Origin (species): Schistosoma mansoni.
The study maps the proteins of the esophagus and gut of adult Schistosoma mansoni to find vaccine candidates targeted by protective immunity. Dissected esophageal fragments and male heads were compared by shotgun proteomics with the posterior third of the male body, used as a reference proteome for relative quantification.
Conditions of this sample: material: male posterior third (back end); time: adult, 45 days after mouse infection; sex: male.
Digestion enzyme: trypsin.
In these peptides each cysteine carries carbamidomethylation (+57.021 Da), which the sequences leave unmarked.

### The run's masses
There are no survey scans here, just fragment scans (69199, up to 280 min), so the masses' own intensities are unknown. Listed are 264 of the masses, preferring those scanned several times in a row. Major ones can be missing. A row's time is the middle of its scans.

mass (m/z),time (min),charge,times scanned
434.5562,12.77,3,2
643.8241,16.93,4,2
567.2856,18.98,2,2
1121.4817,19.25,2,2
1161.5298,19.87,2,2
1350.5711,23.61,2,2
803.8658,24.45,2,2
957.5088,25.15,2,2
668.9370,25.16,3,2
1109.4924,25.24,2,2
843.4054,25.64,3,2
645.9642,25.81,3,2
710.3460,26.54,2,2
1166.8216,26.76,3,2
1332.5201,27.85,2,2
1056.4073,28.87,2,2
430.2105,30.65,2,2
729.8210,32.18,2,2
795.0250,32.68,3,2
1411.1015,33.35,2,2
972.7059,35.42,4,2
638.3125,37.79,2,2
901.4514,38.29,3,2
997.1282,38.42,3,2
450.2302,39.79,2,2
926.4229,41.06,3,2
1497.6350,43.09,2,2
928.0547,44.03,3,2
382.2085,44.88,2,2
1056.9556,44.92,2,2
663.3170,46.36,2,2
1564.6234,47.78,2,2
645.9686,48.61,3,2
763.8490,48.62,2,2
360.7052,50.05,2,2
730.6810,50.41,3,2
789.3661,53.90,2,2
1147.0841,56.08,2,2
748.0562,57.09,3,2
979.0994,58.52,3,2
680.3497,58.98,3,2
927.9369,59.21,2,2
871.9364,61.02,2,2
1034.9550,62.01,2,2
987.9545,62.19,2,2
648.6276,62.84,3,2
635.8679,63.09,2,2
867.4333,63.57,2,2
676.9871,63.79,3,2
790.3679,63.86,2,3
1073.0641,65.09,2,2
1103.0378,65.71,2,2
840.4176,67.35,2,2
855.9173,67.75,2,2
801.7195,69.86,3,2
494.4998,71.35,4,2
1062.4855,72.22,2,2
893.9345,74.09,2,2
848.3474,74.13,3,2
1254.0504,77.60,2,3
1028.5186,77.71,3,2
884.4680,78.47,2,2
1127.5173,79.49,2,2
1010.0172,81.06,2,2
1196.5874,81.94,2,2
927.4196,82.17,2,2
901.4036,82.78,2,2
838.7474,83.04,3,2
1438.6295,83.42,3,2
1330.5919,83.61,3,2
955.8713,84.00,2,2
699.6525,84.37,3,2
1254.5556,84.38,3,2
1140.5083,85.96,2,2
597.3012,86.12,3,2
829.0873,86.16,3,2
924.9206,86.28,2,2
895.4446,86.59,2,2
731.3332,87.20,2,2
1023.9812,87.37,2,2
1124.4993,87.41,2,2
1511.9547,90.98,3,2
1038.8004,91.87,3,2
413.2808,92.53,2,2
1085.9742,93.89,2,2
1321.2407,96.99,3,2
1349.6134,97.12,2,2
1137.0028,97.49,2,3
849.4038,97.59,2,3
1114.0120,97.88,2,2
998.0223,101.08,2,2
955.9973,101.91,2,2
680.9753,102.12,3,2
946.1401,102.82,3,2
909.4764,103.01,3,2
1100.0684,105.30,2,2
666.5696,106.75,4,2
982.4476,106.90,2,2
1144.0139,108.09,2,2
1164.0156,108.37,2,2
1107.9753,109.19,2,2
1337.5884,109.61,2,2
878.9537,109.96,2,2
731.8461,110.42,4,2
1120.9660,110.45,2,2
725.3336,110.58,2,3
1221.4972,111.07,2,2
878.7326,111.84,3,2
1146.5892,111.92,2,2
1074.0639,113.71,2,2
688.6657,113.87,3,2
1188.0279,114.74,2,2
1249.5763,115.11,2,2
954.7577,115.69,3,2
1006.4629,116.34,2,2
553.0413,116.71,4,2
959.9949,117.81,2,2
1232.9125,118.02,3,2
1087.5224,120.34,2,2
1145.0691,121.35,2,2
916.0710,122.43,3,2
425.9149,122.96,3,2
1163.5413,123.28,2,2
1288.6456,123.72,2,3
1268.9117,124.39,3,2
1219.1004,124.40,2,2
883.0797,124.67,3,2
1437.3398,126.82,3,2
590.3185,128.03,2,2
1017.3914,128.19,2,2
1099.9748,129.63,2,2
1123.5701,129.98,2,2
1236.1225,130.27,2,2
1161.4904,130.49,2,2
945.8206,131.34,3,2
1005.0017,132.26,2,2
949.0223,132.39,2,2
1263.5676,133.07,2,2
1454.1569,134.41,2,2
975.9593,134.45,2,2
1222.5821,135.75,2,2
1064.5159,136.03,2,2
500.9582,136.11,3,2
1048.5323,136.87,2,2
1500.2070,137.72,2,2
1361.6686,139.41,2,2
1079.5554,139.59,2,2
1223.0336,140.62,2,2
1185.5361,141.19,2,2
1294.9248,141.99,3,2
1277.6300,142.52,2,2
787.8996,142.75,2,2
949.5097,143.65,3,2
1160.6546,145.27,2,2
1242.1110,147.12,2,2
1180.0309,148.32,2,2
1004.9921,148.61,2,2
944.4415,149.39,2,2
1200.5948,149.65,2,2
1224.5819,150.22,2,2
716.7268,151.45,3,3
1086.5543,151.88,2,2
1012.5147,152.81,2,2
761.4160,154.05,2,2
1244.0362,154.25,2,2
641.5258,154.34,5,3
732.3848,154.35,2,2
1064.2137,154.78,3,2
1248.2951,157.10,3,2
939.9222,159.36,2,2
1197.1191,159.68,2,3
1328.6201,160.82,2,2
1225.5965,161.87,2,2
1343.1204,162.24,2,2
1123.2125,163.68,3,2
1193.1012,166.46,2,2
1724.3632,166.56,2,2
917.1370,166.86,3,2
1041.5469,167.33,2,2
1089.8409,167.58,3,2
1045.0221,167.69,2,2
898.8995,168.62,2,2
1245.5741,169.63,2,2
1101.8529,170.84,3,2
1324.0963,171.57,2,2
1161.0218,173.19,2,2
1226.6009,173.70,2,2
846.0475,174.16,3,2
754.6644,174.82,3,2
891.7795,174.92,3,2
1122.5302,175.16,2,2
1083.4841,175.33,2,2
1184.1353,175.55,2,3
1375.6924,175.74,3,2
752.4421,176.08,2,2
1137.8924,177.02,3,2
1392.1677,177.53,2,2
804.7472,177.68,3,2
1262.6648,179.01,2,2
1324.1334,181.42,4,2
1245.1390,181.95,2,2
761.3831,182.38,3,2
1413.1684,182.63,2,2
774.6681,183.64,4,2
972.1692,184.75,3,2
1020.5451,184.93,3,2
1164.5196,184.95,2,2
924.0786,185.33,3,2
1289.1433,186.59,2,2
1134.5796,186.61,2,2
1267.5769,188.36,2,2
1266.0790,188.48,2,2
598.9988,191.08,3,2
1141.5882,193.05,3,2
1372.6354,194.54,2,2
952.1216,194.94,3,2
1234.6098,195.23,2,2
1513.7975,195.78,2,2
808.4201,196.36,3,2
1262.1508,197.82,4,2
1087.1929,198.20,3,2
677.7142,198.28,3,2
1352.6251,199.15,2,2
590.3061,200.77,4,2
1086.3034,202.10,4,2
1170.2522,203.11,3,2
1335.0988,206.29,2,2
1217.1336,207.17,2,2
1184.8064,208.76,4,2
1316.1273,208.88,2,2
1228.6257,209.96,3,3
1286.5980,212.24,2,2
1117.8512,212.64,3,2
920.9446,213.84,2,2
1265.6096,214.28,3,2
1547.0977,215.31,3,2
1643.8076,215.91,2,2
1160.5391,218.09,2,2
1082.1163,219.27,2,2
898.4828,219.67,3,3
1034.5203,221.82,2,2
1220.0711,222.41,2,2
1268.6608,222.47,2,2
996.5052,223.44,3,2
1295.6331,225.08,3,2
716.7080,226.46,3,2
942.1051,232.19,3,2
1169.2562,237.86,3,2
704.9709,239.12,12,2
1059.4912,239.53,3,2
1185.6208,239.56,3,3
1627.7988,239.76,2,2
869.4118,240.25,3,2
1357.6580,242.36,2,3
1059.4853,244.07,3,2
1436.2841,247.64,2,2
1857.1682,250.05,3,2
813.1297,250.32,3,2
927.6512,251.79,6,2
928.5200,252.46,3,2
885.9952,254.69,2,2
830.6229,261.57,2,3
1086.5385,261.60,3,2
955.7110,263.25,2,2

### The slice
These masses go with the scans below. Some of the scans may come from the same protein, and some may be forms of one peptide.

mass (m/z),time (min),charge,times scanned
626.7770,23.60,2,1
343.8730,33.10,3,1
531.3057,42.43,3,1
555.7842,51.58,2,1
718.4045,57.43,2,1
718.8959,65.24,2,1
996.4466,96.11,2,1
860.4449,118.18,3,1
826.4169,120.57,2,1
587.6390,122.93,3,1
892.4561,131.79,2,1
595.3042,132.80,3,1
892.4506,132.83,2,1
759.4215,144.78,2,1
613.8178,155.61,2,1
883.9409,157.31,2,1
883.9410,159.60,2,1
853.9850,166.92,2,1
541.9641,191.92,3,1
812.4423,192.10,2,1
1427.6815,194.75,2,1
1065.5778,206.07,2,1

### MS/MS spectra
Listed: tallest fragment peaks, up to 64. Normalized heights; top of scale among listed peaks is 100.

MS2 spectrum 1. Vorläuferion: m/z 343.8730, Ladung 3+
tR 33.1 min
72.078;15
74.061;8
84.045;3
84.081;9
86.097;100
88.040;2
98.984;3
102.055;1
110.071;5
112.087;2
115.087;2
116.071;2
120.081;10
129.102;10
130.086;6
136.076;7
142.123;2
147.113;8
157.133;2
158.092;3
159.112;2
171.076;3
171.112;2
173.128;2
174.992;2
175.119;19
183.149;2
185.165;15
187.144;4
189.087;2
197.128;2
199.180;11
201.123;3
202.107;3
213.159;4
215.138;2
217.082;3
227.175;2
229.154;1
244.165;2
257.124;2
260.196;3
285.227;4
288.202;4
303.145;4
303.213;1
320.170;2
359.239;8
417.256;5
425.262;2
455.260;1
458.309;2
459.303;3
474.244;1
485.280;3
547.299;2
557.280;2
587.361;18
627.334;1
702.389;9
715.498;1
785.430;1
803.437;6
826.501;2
Peptide candidates:
* LLTDGLNKR 99%
Labelled peaks:
| m/z | ion |
|---|---|
| 74.061 | imm T |
| 84.081 | imm K-NH3 |
| 86.097 | imm L/I |
| 88.040 | imm D |
| 112.087 | imm R-NH3 |
| 158.092 | y_1-NH3 |
| 171.112 | internal GL |
| 175.119 | y_1 |
| 187.144 | internal LT-CO |
| 189.087 | internal TD-CO |
| 197.128 | internal LT-H2O |
| 199.180 | a_2 |
| 215.138 | internal LT |
| 217.082 | internal TD |
| 227.175 | b_2 |
| 303.213 | y_2 |
| 417.256 | y_3 |
| 587.361 | y_5 |
| 702.389 | y_6 |
| 785.430 | y_7-H2O |
| 803.437 | y_7 |

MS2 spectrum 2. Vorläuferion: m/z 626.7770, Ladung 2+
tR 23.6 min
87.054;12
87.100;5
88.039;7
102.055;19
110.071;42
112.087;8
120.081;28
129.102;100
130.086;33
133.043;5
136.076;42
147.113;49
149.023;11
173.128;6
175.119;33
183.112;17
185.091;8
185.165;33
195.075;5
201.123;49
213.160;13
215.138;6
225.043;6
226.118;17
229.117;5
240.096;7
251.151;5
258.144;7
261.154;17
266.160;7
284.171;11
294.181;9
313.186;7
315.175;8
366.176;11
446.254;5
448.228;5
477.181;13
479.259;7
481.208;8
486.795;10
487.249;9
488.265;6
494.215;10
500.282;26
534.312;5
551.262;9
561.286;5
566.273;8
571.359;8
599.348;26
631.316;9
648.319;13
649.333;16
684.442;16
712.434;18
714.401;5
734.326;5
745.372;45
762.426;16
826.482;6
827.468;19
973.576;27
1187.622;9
Peptide candidates:
* ETDENLAM(ox)ASR 60%
* other 40%
Labelled peaks:
| m/z | ion |
|---|---|
| 87.054 | imm N |
| 88.039 | imm D |
| 102.055 | a_1 |
| 112.087 | imm R-NH3 |
| 175.119 | y_1 |
| 315.175 | y_3-H2O |
| 551.262 | y_5 |

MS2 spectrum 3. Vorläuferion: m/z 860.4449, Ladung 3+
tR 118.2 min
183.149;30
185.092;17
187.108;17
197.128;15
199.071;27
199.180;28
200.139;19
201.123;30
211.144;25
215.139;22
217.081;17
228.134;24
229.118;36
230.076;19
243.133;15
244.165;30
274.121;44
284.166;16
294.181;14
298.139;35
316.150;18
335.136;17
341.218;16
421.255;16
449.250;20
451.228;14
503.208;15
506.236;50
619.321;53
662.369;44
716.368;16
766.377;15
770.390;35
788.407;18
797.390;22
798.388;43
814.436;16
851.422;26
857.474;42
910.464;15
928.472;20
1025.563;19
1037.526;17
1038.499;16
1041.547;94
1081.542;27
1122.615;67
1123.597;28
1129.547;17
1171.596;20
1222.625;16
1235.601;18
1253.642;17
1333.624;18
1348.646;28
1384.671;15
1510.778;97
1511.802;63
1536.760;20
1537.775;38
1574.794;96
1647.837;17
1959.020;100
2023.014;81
Peptide candidates:
* RAYDIPPPPVDISDPRFPGNEPK picked at isotope +2 85%
* other 15%
Labelled peaks:
| m/z | ion |
|---|---|
| 187.108 | y_3²⁺ |
| 244.165 | y_2 |
| 294.181 | internal PPV |
| 298.139 | internal DIS-H2O |
| 316.150 | internal DIS |
| 506.236 | b_4 |
| 619.321 | b_5 |
| 716.368 | b_6 |
| 770.390 | y_7-H2O |
| 788.407 | y_7 |
| 910.464 | b_8 |
| 1037.526 | b_19-NH3²⁺ |
| 1041.547 | y_9 |
| 1536.760 | b_14 |
| 1537.775 | b_14 13C |
| 1959.020 | y_18 |

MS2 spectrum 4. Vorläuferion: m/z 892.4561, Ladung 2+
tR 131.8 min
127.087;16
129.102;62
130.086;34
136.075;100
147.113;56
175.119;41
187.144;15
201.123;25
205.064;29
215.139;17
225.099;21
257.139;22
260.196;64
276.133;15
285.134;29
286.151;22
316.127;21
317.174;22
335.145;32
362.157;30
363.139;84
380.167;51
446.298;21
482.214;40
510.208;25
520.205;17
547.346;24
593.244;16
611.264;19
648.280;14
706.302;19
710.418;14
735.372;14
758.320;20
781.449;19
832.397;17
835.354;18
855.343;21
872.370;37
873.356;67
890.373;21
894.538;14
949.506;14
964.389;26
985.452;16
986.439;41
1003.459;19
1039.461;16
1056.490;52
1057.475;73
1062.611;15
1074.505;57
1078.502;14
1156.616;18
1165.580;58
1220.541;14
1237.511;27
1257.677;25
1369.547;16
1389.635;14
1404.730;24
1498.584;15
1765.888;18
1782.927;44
Peptide candidates:
* QNHFTFDIAYTSVLK 99%
Labelled peaks:
| m/z | ion |
|---|---|
| 129.102 | y_1-H2O |
| 130.086 | y_1-NH3 |
| 136.075 | imm Y |
| 147.113 | y_1 |
| 225.099 | b_2-H2O |
| 257.139 | internal HF-CO |
| 260.196 | y_2 |
| 285.134 | internal HF |
| 362.157 | b_3-H2O |
| 363.139 | b_3-NH3 |
| 380.167 | b_3 |
| 446.298 | y_4 |
| 510.208 | b_4-NH3 |
| 547.346 | y_5 |
| 611.264 | b_5-NH3 |
| 710.418 | y_6 |
| 758.320 | b_6-NH3 |
| 781.449 | y_7 |
| 872.370 | b_7-H2O |
| 873.356 | b_7-NH3 |
| 890.373 | b_7 |
| 894.538 | y_8 |
| 985.452 | b_8-H2O |
| 986.439 | b_8-NH3 |
| 1003.459 | b_8 |
| 1056.490 | b_9-H2O |
| 1057.475 | b_9-NH3 |
| 1074.505 | b_9 |
| 1156.616 | y_10 |
| 1220.541 | b_10-NH3 |
| 1257.677 | y_11 |
| 1404.730 | y_12 |

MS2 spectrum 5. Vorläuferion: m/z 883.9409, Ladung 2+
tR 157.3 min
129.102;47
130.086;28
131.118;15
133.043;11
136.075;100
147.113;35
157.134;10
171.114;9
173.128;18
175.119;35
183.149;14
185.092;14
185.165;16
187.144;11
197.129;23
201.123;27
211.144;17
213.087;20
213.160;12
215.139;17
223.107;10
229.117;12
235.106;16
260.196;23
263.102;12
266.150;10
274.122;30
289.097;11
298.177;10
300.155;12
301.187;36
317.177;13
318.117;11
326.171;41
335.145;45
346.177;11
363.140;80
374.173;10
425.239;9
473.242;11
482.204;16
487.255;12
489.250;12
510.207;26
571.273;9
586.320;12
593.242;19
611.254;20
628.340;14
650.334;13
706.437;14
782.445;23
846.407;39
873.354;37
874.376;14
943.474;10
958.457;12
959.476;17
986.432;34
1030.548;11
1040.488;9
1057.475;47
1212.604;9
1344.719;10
Relative to scan 4, this peptide measures about 17.03 Da lighter. Shared peaks include that scan's y_1 and y_2. Moved by the same mass: scan 4's b_3 to 363.140, b_7 to 873.354, b_8 to 986.432, b_9 to 1057.475.
Peptide candidates:
* (pyro)-QNHFTFDIAYTSVLK 99%
Labelled peaks:
| m/z | ion |
|---|---|
| 129.102 | y_1-H2O |
| 130.086 | y_1-NH3 |
| 136.075 | imm Y |
| 147.113 | y_1 |
| 260.196 | y_2 |
| 300.155 | internal DIA |
| 335.145 | a_3 |
| 363.140 | b_3 |
| 510.207 | b_4 |
| 593.242 | b_5-H2O |
| 611.254 | b_5 |
| 873.354 | b_7 |
| 986.432 | b_8 |
| 1057.475 | b_9 |

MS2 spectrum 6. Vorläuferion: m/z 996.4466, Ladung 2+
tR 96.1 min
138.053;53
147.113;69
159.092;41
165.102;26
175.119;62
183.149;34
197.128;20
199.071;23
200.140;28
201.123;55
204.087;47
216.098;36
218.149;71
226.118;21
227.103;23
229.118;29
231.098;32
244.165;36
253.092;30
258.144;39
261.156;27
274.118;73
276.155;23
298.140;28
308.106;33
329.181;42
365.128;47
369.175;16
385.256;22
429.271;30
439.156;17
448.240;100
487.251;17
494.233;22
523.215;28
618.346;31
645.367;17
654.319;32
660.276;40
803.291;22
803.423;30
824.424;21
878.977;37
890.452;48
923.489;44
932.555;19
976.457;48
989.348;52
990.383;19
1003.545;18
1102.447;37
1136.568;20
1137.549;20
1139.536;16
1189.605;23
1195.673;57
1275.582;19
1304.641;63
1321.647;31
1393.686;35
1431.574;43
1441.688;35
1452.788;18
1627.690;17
Peptide candidates:
* FCGWHDADLSGQGITEAK 99%
Labelled peaks:
| m/z | ion |
|---|---|
| 147.113 | y_1 |
| 159.092 | imm W |
| 200.140 | y_2-H2O |
| 201.123 | y_2-NH3 |
| 218.149 | y_2 |
| 258.144 | internal LSG |
| 308.106 | b_2 |
| 329.181 | y_3-H2O |
| 365.128 | b_3 |
| 439.156 | internal HDAD |
| 448.240 | y_4 |
| 618.346 | y_6 |
| 803.291 | b_6 |
| 803.423 | y_8 |
| 890.452 | y_9 |
| 989.348 | b_8 |
| 1003.545 | y_10 |
| 1102.447 | b_9 |
| 1189.605 | y_12 |
| 1304.641 | y_13 |
| 1431.574 | b_13 |
| 1441.688 | y_14 |
| 1627.690 | b_15-H2O |

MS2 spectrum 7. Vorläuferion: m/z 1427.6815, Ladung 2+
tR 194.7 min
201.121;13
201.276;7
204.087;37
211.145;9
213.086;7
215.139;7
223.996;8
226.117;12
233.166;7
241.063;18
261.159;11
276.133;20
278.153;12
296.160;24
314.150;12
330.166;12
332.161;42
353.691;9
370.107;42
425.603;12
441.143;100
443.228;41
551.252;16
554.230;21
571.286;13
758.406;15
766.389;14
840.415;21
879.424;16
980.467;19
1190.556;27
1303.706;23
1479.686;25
Peptide candidates: no confident match

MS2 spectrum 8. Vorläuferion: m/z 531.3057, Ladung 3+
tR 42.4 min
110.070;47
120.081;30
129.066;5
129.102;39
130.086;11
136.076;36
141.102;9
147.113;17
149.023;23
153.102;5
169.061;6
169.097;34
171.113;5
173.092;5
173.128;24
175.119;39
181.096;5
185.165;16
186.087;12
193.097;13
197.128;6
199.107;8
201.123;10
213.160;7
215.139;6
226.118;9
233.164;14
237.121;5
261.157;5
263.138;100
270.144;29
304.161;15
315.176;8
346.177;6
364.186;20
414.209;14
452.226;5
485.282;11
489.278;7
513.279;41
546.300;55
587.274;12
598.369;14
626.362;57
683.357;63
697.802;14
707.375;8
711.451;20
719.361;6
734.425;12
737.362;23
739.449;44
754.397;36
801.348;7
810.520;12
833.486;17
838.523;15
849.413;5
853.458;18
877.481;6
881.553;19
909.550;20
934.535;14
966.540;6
Peptide candidates:
* REQVLIVAHGNSLR 99%
Labelled peaks:
| m/z | ion |
|---|---|
| 110.070 | imm H |
| 171.113 | internal VA |
| 173.128 | internal SL-CO |
| 175.119 | y_1 |
| 185.165 | internal VL-CO |
| 201.123 | internal SL |
| 213.160 | internal VL |
| 414.209 | b_3 |
| 485.282 | a_4 |
| 489.278 | y_4 |
| 513.279 | b_4 |
| 546.300 | y_5 |
| 598.369 | a_5 |
| 626.362 | b_5 |
| 683.357 | y_6 |
| 711.451 | a_6 |
| 737.362 | y_7-NH3 |
| 739.449 | b_6 |
| 754.397 | y_7 |
| 810.520 | a_7 |
| 838.523 | b_7 |
| 853.458 | y_8 |
| 881.553 | a_8 |
| 909.550 | b_8 |
| 966.540 | y_9 |

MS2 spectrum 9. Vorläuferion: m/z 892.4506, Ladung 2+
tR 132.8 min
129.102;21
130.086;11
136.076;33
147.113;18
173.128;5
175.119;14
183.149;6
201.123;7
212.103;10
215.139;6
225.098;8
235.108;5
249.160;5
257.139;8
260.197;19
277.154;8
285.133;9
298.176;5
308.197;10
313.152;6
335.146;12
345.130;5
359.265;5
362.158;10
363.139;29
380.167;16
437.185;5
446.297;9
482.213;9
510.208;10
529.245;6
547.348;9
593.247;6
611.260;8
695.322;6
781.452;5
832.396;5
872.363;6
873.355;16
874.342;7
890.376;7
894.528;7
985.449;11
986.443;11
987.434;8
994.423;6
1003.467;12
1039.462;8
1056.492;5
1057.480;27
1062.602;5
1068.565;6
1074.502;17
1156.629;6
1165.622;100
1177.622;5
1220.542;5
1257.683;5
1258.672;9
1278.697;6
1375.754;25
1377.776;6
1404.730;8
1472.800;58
Same precursor as scan 4. Recurring here: that scan's y_2, y_4, y_5, y_7, y_8, y_10, y_11 and y_12.
Peptide candidates:
* QNHFTFDIAYTSVLK 99%
Labelled peaks:
| m/z | ion |
|---|---|
| 129.102 | y_1-H2O |
| 130.086 | y_1-NH3 |
| 136.076 | imm Y |
| 147.113 | y_1 |
| 225.098 | b_2-H2O |
| 235.108 | internal AY |
| 257.139 | internal HF-CO |
| 260.197 | y_2 |
| 285.133 | internal HF |
| 359.265 | y_3 |
| 362.158 | b_3-H2O |
| 363.139 | b_3-NH3 |
| 380.167 | b_3 |
| 437.185 | b_7-NH3²⁺ |
| 446.297 | y_4 |
| 510.208 | b_4-NH3 |
| 529.245 | b_9-NH3²⁺ |
| 547.348 | y_5 |
| 611.260 | b_5-NH3 |
| 781.452 | y_7 |
| 872.363 | b_7-H2O |
| 873.355 | b_7-NH3 |
| 890.376 | b_7 |
| 894.528 | y_8 |
| 985.449 | b_8-H2O |
| 986.443 | b_8-NH3 |
| 1003.467 | b_8 |
| 1056.492 | b_9-H2O |
| 1057.480 | b_9-NH3 |
| 1074.502 | b_9 |
| 1156.629 | y_10 |
| 1220.542 | b_10-NH3 |
| 1257.683 | y_11 |
| 1404.730 | y_12 |

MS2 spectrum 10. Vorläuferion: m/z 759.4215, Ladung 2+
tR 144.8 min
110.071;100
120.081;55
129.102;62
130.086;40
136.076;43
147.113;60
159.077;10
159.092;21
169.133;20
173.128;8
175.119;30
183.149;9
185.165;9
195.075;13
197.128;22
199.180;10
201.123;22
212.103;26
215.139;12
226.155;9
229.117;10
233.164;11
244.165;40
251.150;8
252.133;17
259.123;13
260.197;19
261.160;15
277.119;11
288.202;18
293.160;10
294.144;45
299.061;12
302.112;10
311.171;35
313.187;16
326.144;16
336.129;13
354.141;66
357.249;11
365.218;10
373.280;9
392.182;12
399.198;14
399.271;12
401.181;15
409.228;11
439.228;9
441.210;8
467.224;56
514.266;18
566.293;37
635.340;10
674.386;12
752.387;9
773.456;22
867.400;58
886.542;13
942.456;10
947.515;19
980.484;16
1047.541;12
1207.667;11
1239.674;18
Peptide candidates:
* NPVFIAQIYDLPK 99%
Labelled peaks:
| m/z | ion |
|---|---|
| 120.081 | imm F |
| 129.102 | y_1-H2O |
| 130.086 | y_1-NH3 |
| 136.076 | imm Y |
| 147.113 | y_1 |
| 195.075 | b_2-NH3 |
| 212.103 | b_2 |
| 226.155 | y_2-H2O |
| 244.165 | y_2 |
| 293.160 | b_3-H2O |
| 294.144 | b_3-NH3 |
| 311.171 | b_3 |
| 313.187 | internal IAQ |
| 357.249 | y_3 |
| 392.182 | internal IYD |
| 441.210 | b_4-NH3 |
| 635.340 | y_5 |
| 947.515 | y_8 |
| 1207.667 | y_10 |

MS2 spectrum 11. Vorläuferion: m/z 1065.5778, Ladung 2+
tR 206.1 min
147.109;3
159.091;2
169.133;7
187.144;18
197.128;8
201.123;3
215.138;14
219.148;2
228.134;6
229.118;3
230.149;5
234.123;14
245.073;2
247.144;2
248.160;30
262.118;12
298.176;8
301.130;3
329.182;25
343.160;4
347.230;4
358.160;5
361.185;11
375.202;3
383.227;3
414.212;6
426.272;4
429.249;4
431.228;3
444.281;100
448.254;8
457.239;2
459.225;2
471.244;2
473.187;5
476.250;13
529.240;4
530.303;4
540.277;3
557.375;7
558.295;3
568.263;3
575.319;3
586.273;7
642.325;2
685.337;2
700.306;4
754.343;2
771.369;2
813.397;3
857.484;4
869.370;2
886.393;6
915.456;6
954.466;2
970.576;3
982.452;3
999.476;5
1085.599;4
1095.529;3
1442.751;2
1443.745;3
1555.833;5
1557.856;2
Peptide candidates:
* TLNFVLDELDLNWIPVTK 99%
Labelled peaks:
| m/z | ion |
|---|---|
| 159.091 | imm W |
| 187.144 | a_2 |
| 197.128 | b_2-H2O |
| 201.123 | internal VT |
| 215.138 | b_2 |
| 219.148 | internal FV-CO |
| 228.134 | internal LN |
| 229.118 | internal LD |
| 230.149 | y_2-H2O |
| 234.123 | internal NF-CO |
| 247.144 | internal FV |
| 248.160 | y_2 |
| 262.118 | internal NF |
| 298.176 | internal PVT |
| 301.130 | internal NW |
| 329.182 | b_3 |
| 343.160 | internal DLN |
| 347.230 | y_3 |
| 358.160 | internal LDE |
| 361.185 | internal NFV |
| 375.202 | internal LNF |
| 414.212 | internal LNW |
| 426.272 | y_4-H2O |
| 444.281 | y_4 |
| 448.254 | a_4 |
| 459.225 | b_4-NH3 |
| 471.244 | internal LDEL |
| 473.187 | internal DELD |
| 476.250 | b_4 |
| 529.240 | internal DLNW |
| 558.295 | b_5-NH3 |
| 575.319 | b_5 |
| 857.484 | y_7 |
| 970.576 | y_8 |
| 1085.599 | y_9 |
| 1442.751 | y_12 |
| 1443.745 | y_12 13C |
| 1555.833 | y_13 |

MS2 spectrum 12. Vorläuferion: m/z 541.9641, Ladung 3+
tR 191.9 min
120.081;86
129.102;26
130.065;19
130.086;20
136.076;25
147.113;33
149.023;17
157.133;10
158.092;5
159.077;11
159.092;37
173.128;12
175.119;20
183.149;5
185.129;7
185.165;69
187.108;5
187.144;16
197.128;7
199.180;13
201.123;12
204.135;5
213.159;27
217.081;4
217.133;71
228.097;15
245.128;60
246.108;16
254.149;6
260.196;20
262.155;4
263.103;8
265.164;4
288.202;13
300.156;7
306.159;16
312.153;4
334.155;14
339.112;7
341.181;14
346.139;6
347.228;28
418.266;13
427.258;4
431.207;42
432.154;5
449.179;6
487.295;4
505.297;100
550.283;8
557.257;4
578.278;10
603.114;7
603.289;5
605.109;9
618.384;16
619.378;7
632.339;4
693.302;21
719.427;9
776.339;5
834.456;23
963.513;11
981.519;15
Peptide candidates:
* VLPFWFDTISASIK 99%
Labelled peaks:
| m/z | ion |
|---|---|
| 120.081 | imm F |
| 129.102 | y_1-H2O |
| 130.086 | y_1-NH3 |
| 147.113 | y_1 |
| 159.077 | internal SA |
| 159.092 | imm W |
| 185.165 | a_2 |
| 201.123 | y_4-NH3²⁺ |
| 213.159 | b_2 |
| 217.081 | internal DT |
| 217.133 | internal PF-CO |
| 228.097 | internal SAS-H2O |
| 245.128 | internal PF |
| 246.108 | internal SAS |
| 260.196 | y_2 |
| 263.103 | internal FD |
| 306.159 | internal FW-CO |
| 334.155 | internal FW |
| 347.228 | y_3 |
| 418.266 | y_4 |
| 431.207 | internal PFW |
| 449.179 | internal WFD |
| 505.297 | y_5 |
| 578.278 | internal PFWF |
| 618.384 | y_6 |
| 693.302 | internal PFWFD |
| 719.427 | y_7 |
| 834.456 | y_8 |
| 963.513 | y_9-H2O |
| 981.519 | y_9 |

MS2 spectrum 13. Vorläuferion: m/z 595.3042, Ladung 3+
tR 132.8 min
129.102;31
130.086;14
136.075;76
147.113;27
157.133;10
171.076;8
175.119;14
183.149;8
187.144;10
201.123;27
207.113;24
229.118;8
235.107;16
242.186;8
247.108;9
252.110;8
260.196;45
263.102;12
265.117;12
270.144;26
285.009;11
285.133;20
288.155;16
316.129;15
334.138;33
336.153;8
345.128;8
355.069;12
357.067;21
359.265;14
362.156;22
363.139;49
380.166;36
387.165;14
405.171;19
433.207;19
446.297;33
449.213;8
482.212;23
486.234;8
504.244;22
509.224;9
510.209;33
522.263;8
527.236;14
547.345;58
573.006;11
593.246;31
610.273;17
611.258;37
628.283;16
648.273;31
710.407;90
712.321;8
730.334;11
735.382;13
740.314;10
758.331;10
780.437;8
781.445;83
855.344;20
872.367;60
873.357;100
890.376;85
The same neutral mass as scan 9, in a different charge state and at about the same time. The peaks in common include that scan's b_3, b_7, y_1, y_2, y_3, y_4, y_5 and y_7.
Peptide candidates:
* QNHFTFDIAYTSVLK 99%
Labelled peaks:
| m/z | ion |
|---|---|
| 129.102 | y_1-H2O |
| 130.086 | y_1-NH3 |
| 136.075 | imm Y |
| 147.113 | y_1 |
| 201.123 | internal DI-CO |
| 207.113 | internal AY-CO |
| 229.118 | internal DI |
| 235.107 | internal AY |
| 242.186 | y_2-H2O |
| 247.108 | internal YT-H2O |
| 252.110 | internal NH |
| 260.196 | y_2 |
| 263.102 | internal FD |
| 265.117 | internal YT |
| 270.144 | internal TSV-H2O |
| 285.133 | internal HF |
| 288.155 | internal TSV |
| 336.153 | internal AYT |
| 359.265 | y_3 |
| 362.156 | b_3-H2O |
| 363.139 | b_3-NH3 |
| 380.166 | b_3 |
| 446.297 | y_4 |
| 509.224 | b_4-H2O |
| 510.209 | b_4-NH3 |
| 527.236 | b_4 |
| 547.345 | y_5 |
| 610.273 | b_5-H2O |
| 611.258 | b_5-NH3 |
| 628.283 | b_5 |
| 710.407 | y_6 |
| 758.331 | b_6-NH3 |
| 781.445 | y_7 |
| 872.367 | b_7-H2O |
| 873.357 | b_7-NH3 |
| 890.376 | b_7 |

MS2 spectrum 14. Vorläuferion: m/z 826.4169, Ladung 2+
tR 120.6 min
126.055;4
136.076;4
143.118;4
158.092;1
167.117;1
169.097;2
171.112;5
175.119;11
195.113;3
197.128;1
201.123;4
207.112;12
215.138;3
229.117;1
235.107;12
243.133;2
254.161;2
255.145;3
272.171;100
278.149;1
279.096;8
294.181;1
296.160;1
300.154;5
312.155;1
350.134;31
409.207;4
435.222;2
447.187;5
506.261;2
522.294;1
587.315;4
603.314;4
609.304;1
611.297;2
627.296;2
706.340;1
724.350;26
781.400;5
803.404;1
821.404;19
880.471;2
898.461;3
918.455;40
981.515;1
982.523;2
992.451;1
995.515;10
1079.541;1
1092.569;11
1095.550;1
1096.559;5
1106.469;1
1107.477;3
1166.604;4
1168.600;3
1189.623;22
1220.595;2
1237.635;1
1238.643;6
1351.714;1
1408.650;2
Peptide candidates:
* AYDIPPPPVDISDPR 99%
Labelled peaks:
| m/z | ion |
|---|---|
| 136.076 | imm Y |
| 158.092 | y_1-NH3 |
| 167.117 | internal PP-CO |
| 175.119 | y_1 |
| 195.113 | internal PP |
| 197.128 | internal PV |
| 201.123 | internal IS |
| 207.112 | a_2 |
| 229.117 | internal DI |
| 235.107 | b_2 |
| 254.161 | y_2-H2O |
| 255.145 | y_2-NH3 |
| 272.171 | y_2 |
| 279.096 | internal YD |
| 294.181 | internal PPV |
| 312.155 | internal PVD |
| 350.134 | b_3 |
| 409.207 | internal PPVD |
| 506.261 | internal PPPVD |
| 522.294 | internal PPVDI |
| 587.315 | y_5 |
| 603.314 | internal PPPPVD |
| 627.296 | internal PVDISD |
| 898.461 | y_8 |
| 995.515 | y_9 |
| 1092.569 | y_10 |
| 1189.623 | y_11 |

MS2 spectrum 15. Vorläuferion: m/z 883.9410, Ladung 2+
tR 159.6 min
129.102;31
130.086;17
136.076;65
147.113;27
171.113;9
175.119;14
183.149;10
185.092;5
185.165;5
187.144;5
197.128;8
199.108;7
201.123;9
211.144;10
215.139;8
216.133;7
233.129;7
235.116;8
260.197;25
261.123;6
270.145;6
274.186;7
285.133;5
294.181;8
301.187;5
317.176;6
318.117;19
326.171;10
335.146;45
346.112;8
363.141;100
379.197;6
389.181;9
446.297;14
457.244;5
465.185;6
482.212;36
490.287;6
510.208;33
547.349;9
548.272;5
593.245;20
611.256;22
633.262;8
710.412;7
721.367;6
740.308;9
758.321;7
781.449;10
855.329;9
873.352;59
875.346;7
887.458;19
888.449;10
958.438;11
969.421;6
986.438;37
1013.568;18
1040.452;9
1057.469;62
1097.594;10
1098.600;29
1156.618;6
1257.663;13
The same precursor as scan 5, but 2 min later. Shared peaks include scan 5's b_3, b_4, b_5, b_7, b_8, b_9, y_1 and y_2.
Peptide candidates:
* (pyro)-QNHFTFDIAYTSVLK 99%
Labelled peaks:
| m/z | ion |
|---|---|
| 129.102 | y_1-H2O |
| 130.086 | y_1-NH3 |
| 136.076 | imm Y |
| 147.113 | y_1 |
| 260.197 | y_2 |
| 285.133 | internal HF |
| 335.146 | a_3 |
| 346.112 | b_3-NH3 |
| 363.141 | b_3 |
| 446.297 | y_4 |
| 482.212 | a_4 |
| 510.208 | b_4 |
| 547.349 | y_5 |
| 593.245 | b_5-H2O |
| 611.256 | b_5 |
| 710.412 | y_6 |
| 740.308 | b_6-H2O |
| 758.321 | b_6 |
| 781.449 | y_7 |
| 855.329 | b_7-H2O |
| 873.352 | b_7 |
| 958.438 | a_8 |
| 969.421 | b_8-NH3 |
| 986.438 | b_8 |
| 1040.452 | b_9-NH3 |
| 1057.469 | b_9 |
| 1156.618 | y_10 |
| 1257.663 | y_11 |

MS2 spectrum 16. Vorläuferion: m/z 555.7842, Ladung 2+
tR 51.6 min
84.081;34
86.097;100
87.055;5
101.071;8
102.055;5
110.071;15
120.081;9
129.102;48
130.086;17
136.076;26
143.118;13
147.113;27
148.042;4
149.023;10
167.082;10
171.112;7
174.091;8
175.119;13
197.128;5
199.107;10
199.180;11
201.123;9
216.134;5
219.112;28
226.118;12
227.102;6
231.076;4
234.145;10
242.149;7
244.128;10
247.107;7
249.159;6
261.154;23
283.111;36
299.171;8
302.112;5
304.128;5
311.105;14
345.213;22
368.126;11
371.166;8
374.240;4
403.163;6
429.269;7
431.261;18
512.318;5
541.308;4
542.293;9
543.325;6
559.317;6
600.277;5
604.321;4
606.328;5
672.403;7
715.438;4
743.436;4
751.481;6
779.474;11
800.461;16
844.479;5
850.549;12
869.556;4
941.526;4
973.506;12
Peptide candidates:
* M(ox)YGALQGLNK 99%
Labelled peaks:
| m/z | ion |
|---|---|
| 84.081 | imm K-NH3 |
| 86.097 | imm L/I |
| 87.055 | imm N |
| 101.071 | imm Q |
| 129.102 | y_1-H2O |
| 130.086 | y_1-NH3 |
| 136.076 | imm Y |
| 143.118 | internal GL-CO |
| 147.113 | y_1 |
| 171.112 | internal GL |
| 242.149 | internal LQ |
| 244.128 | y_2-NH3 |
| 247.107 | b_2-CH4SO |
| 261.154 | y_2 |
| 283.111 | a_2 |
| 299.171 | internal LQG |
| 304.128 | b_3-CH4SO |
| 311.105 | b_2 |
| 368.126 | b_3 |
| 374.240 | y_3 |
| 431.261 | y_4 |
| 542.293 | y_5-NH3 |
| 559.317 | y_5 |
| 672.403 | y_6 |
| 743.436 | y_7 |
| 800.461 | y_8 |

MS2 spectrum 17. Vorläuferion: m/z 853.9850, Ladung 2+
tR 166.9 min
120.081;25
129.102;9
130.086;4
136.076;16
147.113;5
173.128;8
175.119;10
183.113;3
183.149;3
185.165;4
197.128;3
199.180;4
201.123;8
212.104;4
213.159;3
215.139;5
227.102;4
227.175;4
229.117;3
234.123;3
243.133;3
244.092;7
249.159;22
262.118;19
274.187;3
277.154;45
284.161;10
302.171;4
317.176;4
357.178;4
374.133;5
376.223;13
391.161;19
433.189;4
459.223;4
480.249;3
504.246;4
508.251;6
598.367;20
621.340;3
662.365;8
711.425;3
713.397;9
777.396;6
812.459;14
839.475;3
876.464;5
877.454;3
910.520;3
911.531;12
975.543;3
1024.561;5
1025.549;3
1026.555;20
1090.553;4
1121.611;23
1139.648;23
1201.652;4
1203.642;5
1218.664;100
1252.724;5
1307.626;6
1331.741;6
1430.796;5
Peptide candidates:
* IYVLPPNAQILFYR 99%
Labelled peaks:
| m/z | ion |
|---|---|
| 120.081 | imm F |
| 136.076 | imm Y |
| 175.119 | y_1 |
| 185.165 | internal VL-CO |
| 199.180 | internal IL-CO |
| 212.104 | internal PN |
| 213.159 | internal VL |
| 227.175 | internal IL |
| 249.159 | a_2 |
| 277.154 | b_2 |
| 376.223 | b_3 |
| 508.251 | internal PPNAQ |
| 711.425 | y_5 |
| 839.475 | y_6 |
| 910.520 | y_7 |
| 1024.561 | y_8 |
| 1121.611 | y_9 |
| 1218.664 | y_10 |
| 1331.741 | y_11 |
Likely co-fragmented peptide: FNEILDVVDGIM(ox)VAR, 2+, precursor 853.95. Ions: b_2 262.118, b_3 391.161, b_4 504.246, y_6 662.365, y_7 777.396, y_8 876.464, y_10 1090.553, y_11 1203.642

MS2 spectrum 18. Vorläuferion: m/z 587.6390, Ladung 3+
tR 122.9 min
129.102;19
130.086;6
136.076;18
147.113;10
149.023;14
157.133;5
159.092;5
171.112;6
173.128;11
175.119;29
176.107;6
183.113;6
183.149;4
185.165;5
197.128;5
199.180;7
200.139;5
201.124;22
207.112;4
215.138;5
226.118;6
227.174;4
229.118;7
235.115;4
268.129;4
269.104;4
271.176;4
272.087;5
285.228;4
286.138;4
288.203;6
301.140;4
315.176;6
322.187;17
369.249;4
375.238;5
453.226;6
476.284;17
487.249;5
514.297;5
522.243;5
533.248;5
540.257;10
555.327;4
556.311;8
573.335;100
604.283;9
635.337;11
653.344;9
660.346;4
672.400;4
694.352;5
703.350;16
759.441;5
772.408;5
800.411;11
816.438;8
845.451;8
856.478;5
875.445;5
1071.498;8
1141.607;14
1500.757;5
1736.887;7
Peptide candidates:
* ALHMSLFSDSVPTSIR 99%
Labelled peaks:
| m/z | ion |
|---|---|
| 157.133 | a_2 |
| 173.128 | internal SL-CO |
| 175.119 | y_1 |
| 183.113 | internal SL-H2O |
| 197.128 | internal VP |
| 201.124 | internal SL |
| 268.129 | internal PTS-H2O |
| 269.104 | internal HM |
| 271.176 | y_2-NH3 |
| 286.138 | internal PTS |
| 288.203 | y_2 |
| 322.187 | b_3 |
| 375.238 | y_3 |
| 453.226 | b_4 |
| 476.284 | y_4 |
| 522.243 | b_5-H2O |
| 540.257 | b_5 |
| 555.327 | y_5-H2O |
| 556.311 | y_5-NH3 |
| 573.335 | y_5 |
| 635.337 | b_6-H2O |
| 653.344 | b_6 |
| 672.400 | y_6 |
| 759.441 | y_7 |
| 800.411 | b_7 |
| 845.451 | y_15²⁺ |
| 1071.498 | b_10-H2O |

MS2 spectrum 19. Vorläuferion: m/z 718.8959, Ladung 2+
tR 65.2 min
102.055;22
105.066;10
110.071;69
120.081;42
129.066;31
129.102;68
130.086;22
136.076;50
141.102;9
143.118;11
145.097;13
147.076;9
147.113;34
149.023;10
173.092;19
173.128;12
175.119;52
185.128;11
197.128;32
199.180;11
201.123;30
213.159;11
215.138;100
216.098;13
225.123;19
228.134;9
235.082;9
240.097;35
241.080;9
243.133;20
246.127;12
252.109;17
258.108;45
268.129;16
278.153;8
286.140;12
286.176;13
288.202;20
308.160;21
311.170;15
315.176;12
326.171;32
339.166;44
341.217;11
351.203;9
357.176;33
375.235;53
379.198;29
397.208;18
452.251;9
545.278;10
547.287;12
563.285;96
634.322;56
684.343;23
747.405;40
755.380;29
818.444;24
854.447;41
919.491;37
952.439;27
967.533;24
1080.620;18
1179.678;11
Peptide candidates:
* EQVLIVAHGN(deam)SLR 98%
Labelled peaks:
| m/z | ion |
|---|---|
| 102.055 | a_1 |
| 110.071 | imm H |
| 175.119 | y_1 |
| 240.097 | b_2-H2O |
| 241.080 | b_2-NH3 |
| 258.108 | b_2 |
| 288.202 | y_2 |
| 339.166 | b_3-H2O |
| 341.217 | internal QVL |
| 357.176 | b_3 |
| 375.235 | y_3 |
| 452.251 | b_4-H2O |
| 547.287 | y_5 |
| 684.343 | y_6 |
| 755.380 | y_7 |
| 854.447 | y_8 |
| 967.533 | y_9 |
| 1080.620 | y_10 |
| 1179.678 | y_11 |

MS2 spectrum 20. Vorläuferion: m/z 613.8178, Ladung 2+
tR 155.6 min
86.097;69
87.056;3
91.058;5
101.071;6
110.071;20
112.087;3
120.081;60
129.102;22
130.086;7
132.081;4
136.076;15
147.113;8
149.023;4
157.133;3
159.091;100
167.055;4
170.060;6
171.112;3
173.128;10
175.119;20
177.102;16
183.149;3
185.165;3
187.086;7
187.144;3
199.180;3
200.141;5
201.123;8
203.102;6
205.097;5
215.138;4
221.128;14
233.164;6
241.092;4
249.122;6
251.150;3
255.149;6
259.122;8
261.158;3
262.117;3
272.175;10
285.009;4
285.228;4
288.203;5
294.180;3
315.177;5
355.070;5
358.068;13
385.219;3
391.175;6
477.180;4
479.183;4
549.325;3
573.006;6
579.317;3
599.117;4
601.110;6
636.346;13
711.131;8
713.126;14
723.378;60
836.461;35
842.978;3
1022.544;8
Peptide candidates:
* GFWLSSFNLR 99%
Labelled peaks:
| m/z | ion |
|---|---|
| 86.097 | imm L/I |
| 87.056 | imm N |
| 112.087 | imm R-NH3 |
| 120.081 | imm F |
| 159.091 | imm W |
| 173.128 | internal LS-CO |
| 175.119 | y_1 |
| 177.102 | a_2 |
| 187.086 | b_2-H2O |
| 201.123 | internal LS |
| 205.097 | b_2 |
| 262.117 | internal FN |
| 288.203 | y_2 |
| 385.219 | y_3-NH3 |
| 391.175 | b_3 |
| 636.346 | y_5 |
| 723.378 | y_6 |
| 836.461 | y_7 |
| 1022.544 | y_8 |

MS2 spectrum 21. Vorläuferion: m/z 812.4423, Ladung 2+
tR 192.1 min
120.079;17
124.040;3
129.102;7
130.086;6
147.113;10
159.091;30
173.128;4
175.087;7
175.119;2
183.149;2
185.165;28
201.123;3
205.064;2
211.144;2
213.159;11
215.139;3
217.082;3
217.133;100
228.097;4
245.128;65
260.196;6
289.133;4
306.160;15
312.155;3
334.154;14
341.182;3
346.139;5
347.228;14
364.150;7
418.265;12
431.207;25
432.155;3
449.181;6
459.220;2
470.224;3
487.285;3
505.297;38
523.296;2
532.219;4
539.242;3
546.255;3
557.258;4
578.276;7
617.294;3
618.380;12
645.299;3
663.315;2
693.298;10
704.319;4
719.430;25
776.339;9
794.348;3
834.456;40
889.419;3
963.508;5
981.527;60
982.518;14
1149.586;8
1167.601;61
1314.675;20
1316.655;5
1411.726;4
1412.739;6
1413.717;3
Same neutral mass as scan 12, at another charge and at about the same time. Recurring here: scan 12's y_2, y_3, y_4, y_5, y_6, y_7, y_8 and y_9.
Peptide candidates:
* VLPFWFDTISASIK 99%
Labelled peaks:
| m/z | ion |
|---|---|
| 120.079 | imm F |
| 129.102 | y_1-H2O |
| 130.086 | y_1-NH3 |
| 147.113 | y_1 |
| 159.091 | imm W |
| 173.128 | internal IS-CO |
| 183.149 | internal LP-CO |
| 185.165 | a_2 |
| 201.123 | internal IS |
| 211.144 | internal LP |
| 213.159 | b_2 |
| 215.139 | internal TI |
| 217.082 | internal DT |
| 217.133 | internal PF-CO |
| 245.128 | internal PF |
| 260.196 | y_2 |
| 306.160 | internal FW-CO |
| 334.154 | internal FW |
| 346.139 | internal FDT-H2O |
| 347.228 | y_3 |
| 364.150 | internal FDT |
| 418.265 | y_4 |
| 431.207 | internal PFW |
| 449.181 | internal WFD |
| 487.285 | y_5-H2O |
| 505.297 | y_5 |
| 578.276 | internal PFWF |
| 618.380 | y_6 |
| 693.298 | internal PFWFD |
| 719.430 | y_7 |
| 794.348 | internal PFWFDT |
| 834.456 | y_8 |
| 963.508 | y_9-H2O |
| 981.527 | y_9 |
| 1149.586 | y_10-H2O |
| 1167.601 | y_10 |
| 1314.675 | y_11 |
| 1411.726 | y_12 |
| 1412.739 | y_12 13C |

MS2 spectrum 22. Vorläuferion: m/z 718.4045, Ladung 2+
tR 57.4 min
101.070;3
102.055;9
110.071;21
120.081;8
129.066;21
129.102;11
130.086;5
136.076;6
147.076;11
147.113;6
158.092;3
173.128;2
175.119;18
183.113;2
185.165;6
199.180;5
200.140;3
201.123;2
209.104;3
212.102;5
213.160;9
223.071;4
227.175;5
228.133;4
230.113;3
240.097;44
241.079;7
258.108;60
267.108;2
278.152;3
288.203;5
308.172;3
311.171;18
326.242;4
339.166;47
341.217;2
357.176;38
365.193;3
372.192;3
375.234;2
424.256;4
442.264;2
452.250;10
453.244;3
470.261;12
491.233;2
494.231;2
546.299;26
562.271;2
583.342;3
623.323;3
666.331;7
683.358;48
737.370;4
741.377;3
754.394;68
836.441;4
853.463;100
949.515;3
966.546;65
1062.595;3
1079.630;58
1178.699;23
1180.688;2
Against scan 19, the neutral mass is about 0.98 Da lighter. The peaks in common include that scan's b_2, b_3, y_1, y_2 and y_3. Moved by the same mass: scan 19's y_5 to 546.299, y_6 to 683.358, y_7 to 754.394, y_8 to 853.463, y_9 to 966.546.
Peptide candidates:
* EQVLIVAHGNSLR 99%
Labelled peaks:
| m/z | ion |
|---|---|
| 101.070 | imm Q |
| 102.055 | a_1 |
| 110.071 | imm H |
| 158.092 | y_1-NH3 |
| 173.128 | internal SL-CO |
| 175.119 | y_1 |
| 183.113 | internal SL-H2O |
| 185.165 | internal VL-CO |
| 199.180 | internal LI-CO |
| 200.140 | internal QV-CO |
| 201.123 | internal SL |
| 209.104 | internal AH |
| 213.160 | internal VL |
| 227.175 | internal LI |
| 228.133 | internal QV |
| 230.113 | a_2 |
| 240.097 | b_2-H2O |
| 241.079 | b_2-NH3 |
| 258.108 | b_2 |
| 288.203 | y_2 |
| 308.172 | internal VAH |
| 326.242 | internal VLI |
| 339.166 | b_3-H2O |
| 341.217 | internal QVL |
| 357.176 | b_3 |
| 365.193 | internal VAHG |
| 375.234 | y_3 |
| 442.264 | a_4 |
| 452.250 | b_4-H2O |
| 470.261 | b_4 |
| 546.299 | y_5 |
| 583.342 | b_5 |
| 666.331 | y_6-NH3 |
| 683.358 | y_6 |
| 737.370 | y_7-NH3 |
| 754.394 | y_7 |
| 836.441 | y_8-NH3 |
| 853.463 | y_8 |
| 949.515 | y_9-NH3 |
| 966.546 | y_9 |
| 1062.595 | y_10-NH3 |
| 1079.630 | y_10 |
| 1178.699 | y_11 |

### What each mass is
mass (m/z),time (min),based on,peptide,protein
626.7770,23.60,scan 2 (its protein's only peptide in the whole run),ETDENLAM(ox)ASR (uncertain),"Prominin (Prom) protein (G4VDS9), if the peptide is right (rests on one peptide)"
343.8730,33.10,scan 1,LLTDGLNKR,Phosphatidate cytidylyltransferase (G4VKI9)
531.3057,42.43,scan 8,REQVLIVAHGNSLR,Smp_096760
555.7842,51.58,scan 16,M(ox)YGALQGLNK,Smp_096760
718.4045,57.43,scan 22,EQVLIVAHGNSLR,Smp_096760
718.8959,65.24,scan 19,EQVLIVAHGN(deam)SLR,Smp_096760
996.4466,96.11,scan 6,FCGWHDADLSGQGITEAK,Smp_096760
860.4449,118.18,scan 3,RAYDIPPPPVDISDPRFPGNEPK picked at isotope +2,Smp_096760
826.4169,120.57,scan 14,AYDIPPPPVDISDPR,Smp_096760
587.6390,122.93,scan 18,ALHMSLFSDSVPTSIR,"Enoyl-[acyl-carrier-protein] reductase, mitochondrial (G4VEY4)"
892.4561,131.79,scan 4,QNHFTFDIAYTSVLK,Smp_096760
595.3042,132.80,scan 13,QNHFTFDIAYTSVLK,Smp_096760
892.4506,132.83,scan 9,QNHFTFDIAYTSVLK,Smp_096760
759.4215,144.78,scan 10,NPVFIAQIYDLPK,Phosphatidate cytidylyltransferase (G4VKI9)
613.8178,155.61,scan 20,GFWLSSFNLR,"Enoyl-[acyl-carrier-protein] reductase, mitochondrial (G4VEY4)"
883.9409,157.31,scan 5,(pyro)-QNHFTFDIAYTSVLK,Smp_096760
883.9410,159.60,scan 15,(pyro)-QNHFTFDIAYTSVLK,Smp_096760
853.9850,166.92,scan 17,IYVLPPNAQILFYR,Phosphatidate cytidylyltransferase (G4VKI9)
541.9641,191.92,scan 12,VLPFWFDTISASIK,Smp_096760
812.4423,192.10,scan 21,VLPFWFDTISASIK,Smp_096760
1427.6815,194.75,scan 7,unknown,-
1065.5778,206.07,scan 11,TLNFVLDELDLNWIPVTK,Smp_096760

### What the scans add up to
- Scans 1, 10 and 17: 3 peptides of Phosphatidate cytidylyltransferase (G4VKI9). These scans cover residues 332-344 and 437-459 of its 506 residues.
- Scans 3, 4, 5, 6, 8, 9, 11, 12, 13, 14, 15, 16, 19, 21 and 22: 9 peptides of 2,3-bisphosphoglycerate-dependent phosphoglycerate mutase (Smp_096760, G4VJD5). These scans cover residues 22-39, 47-61, 66-83, 91-100, 117-139, 161-174 and 176-189 of its 250 residues.
- Scans 18 and 20: 2 peptides of Enoyl-[acyl-carrier-protein] reductase, mitochondrial (G4VEY4). These scans cover residues 286-295 and 333-348 of its 356 residues.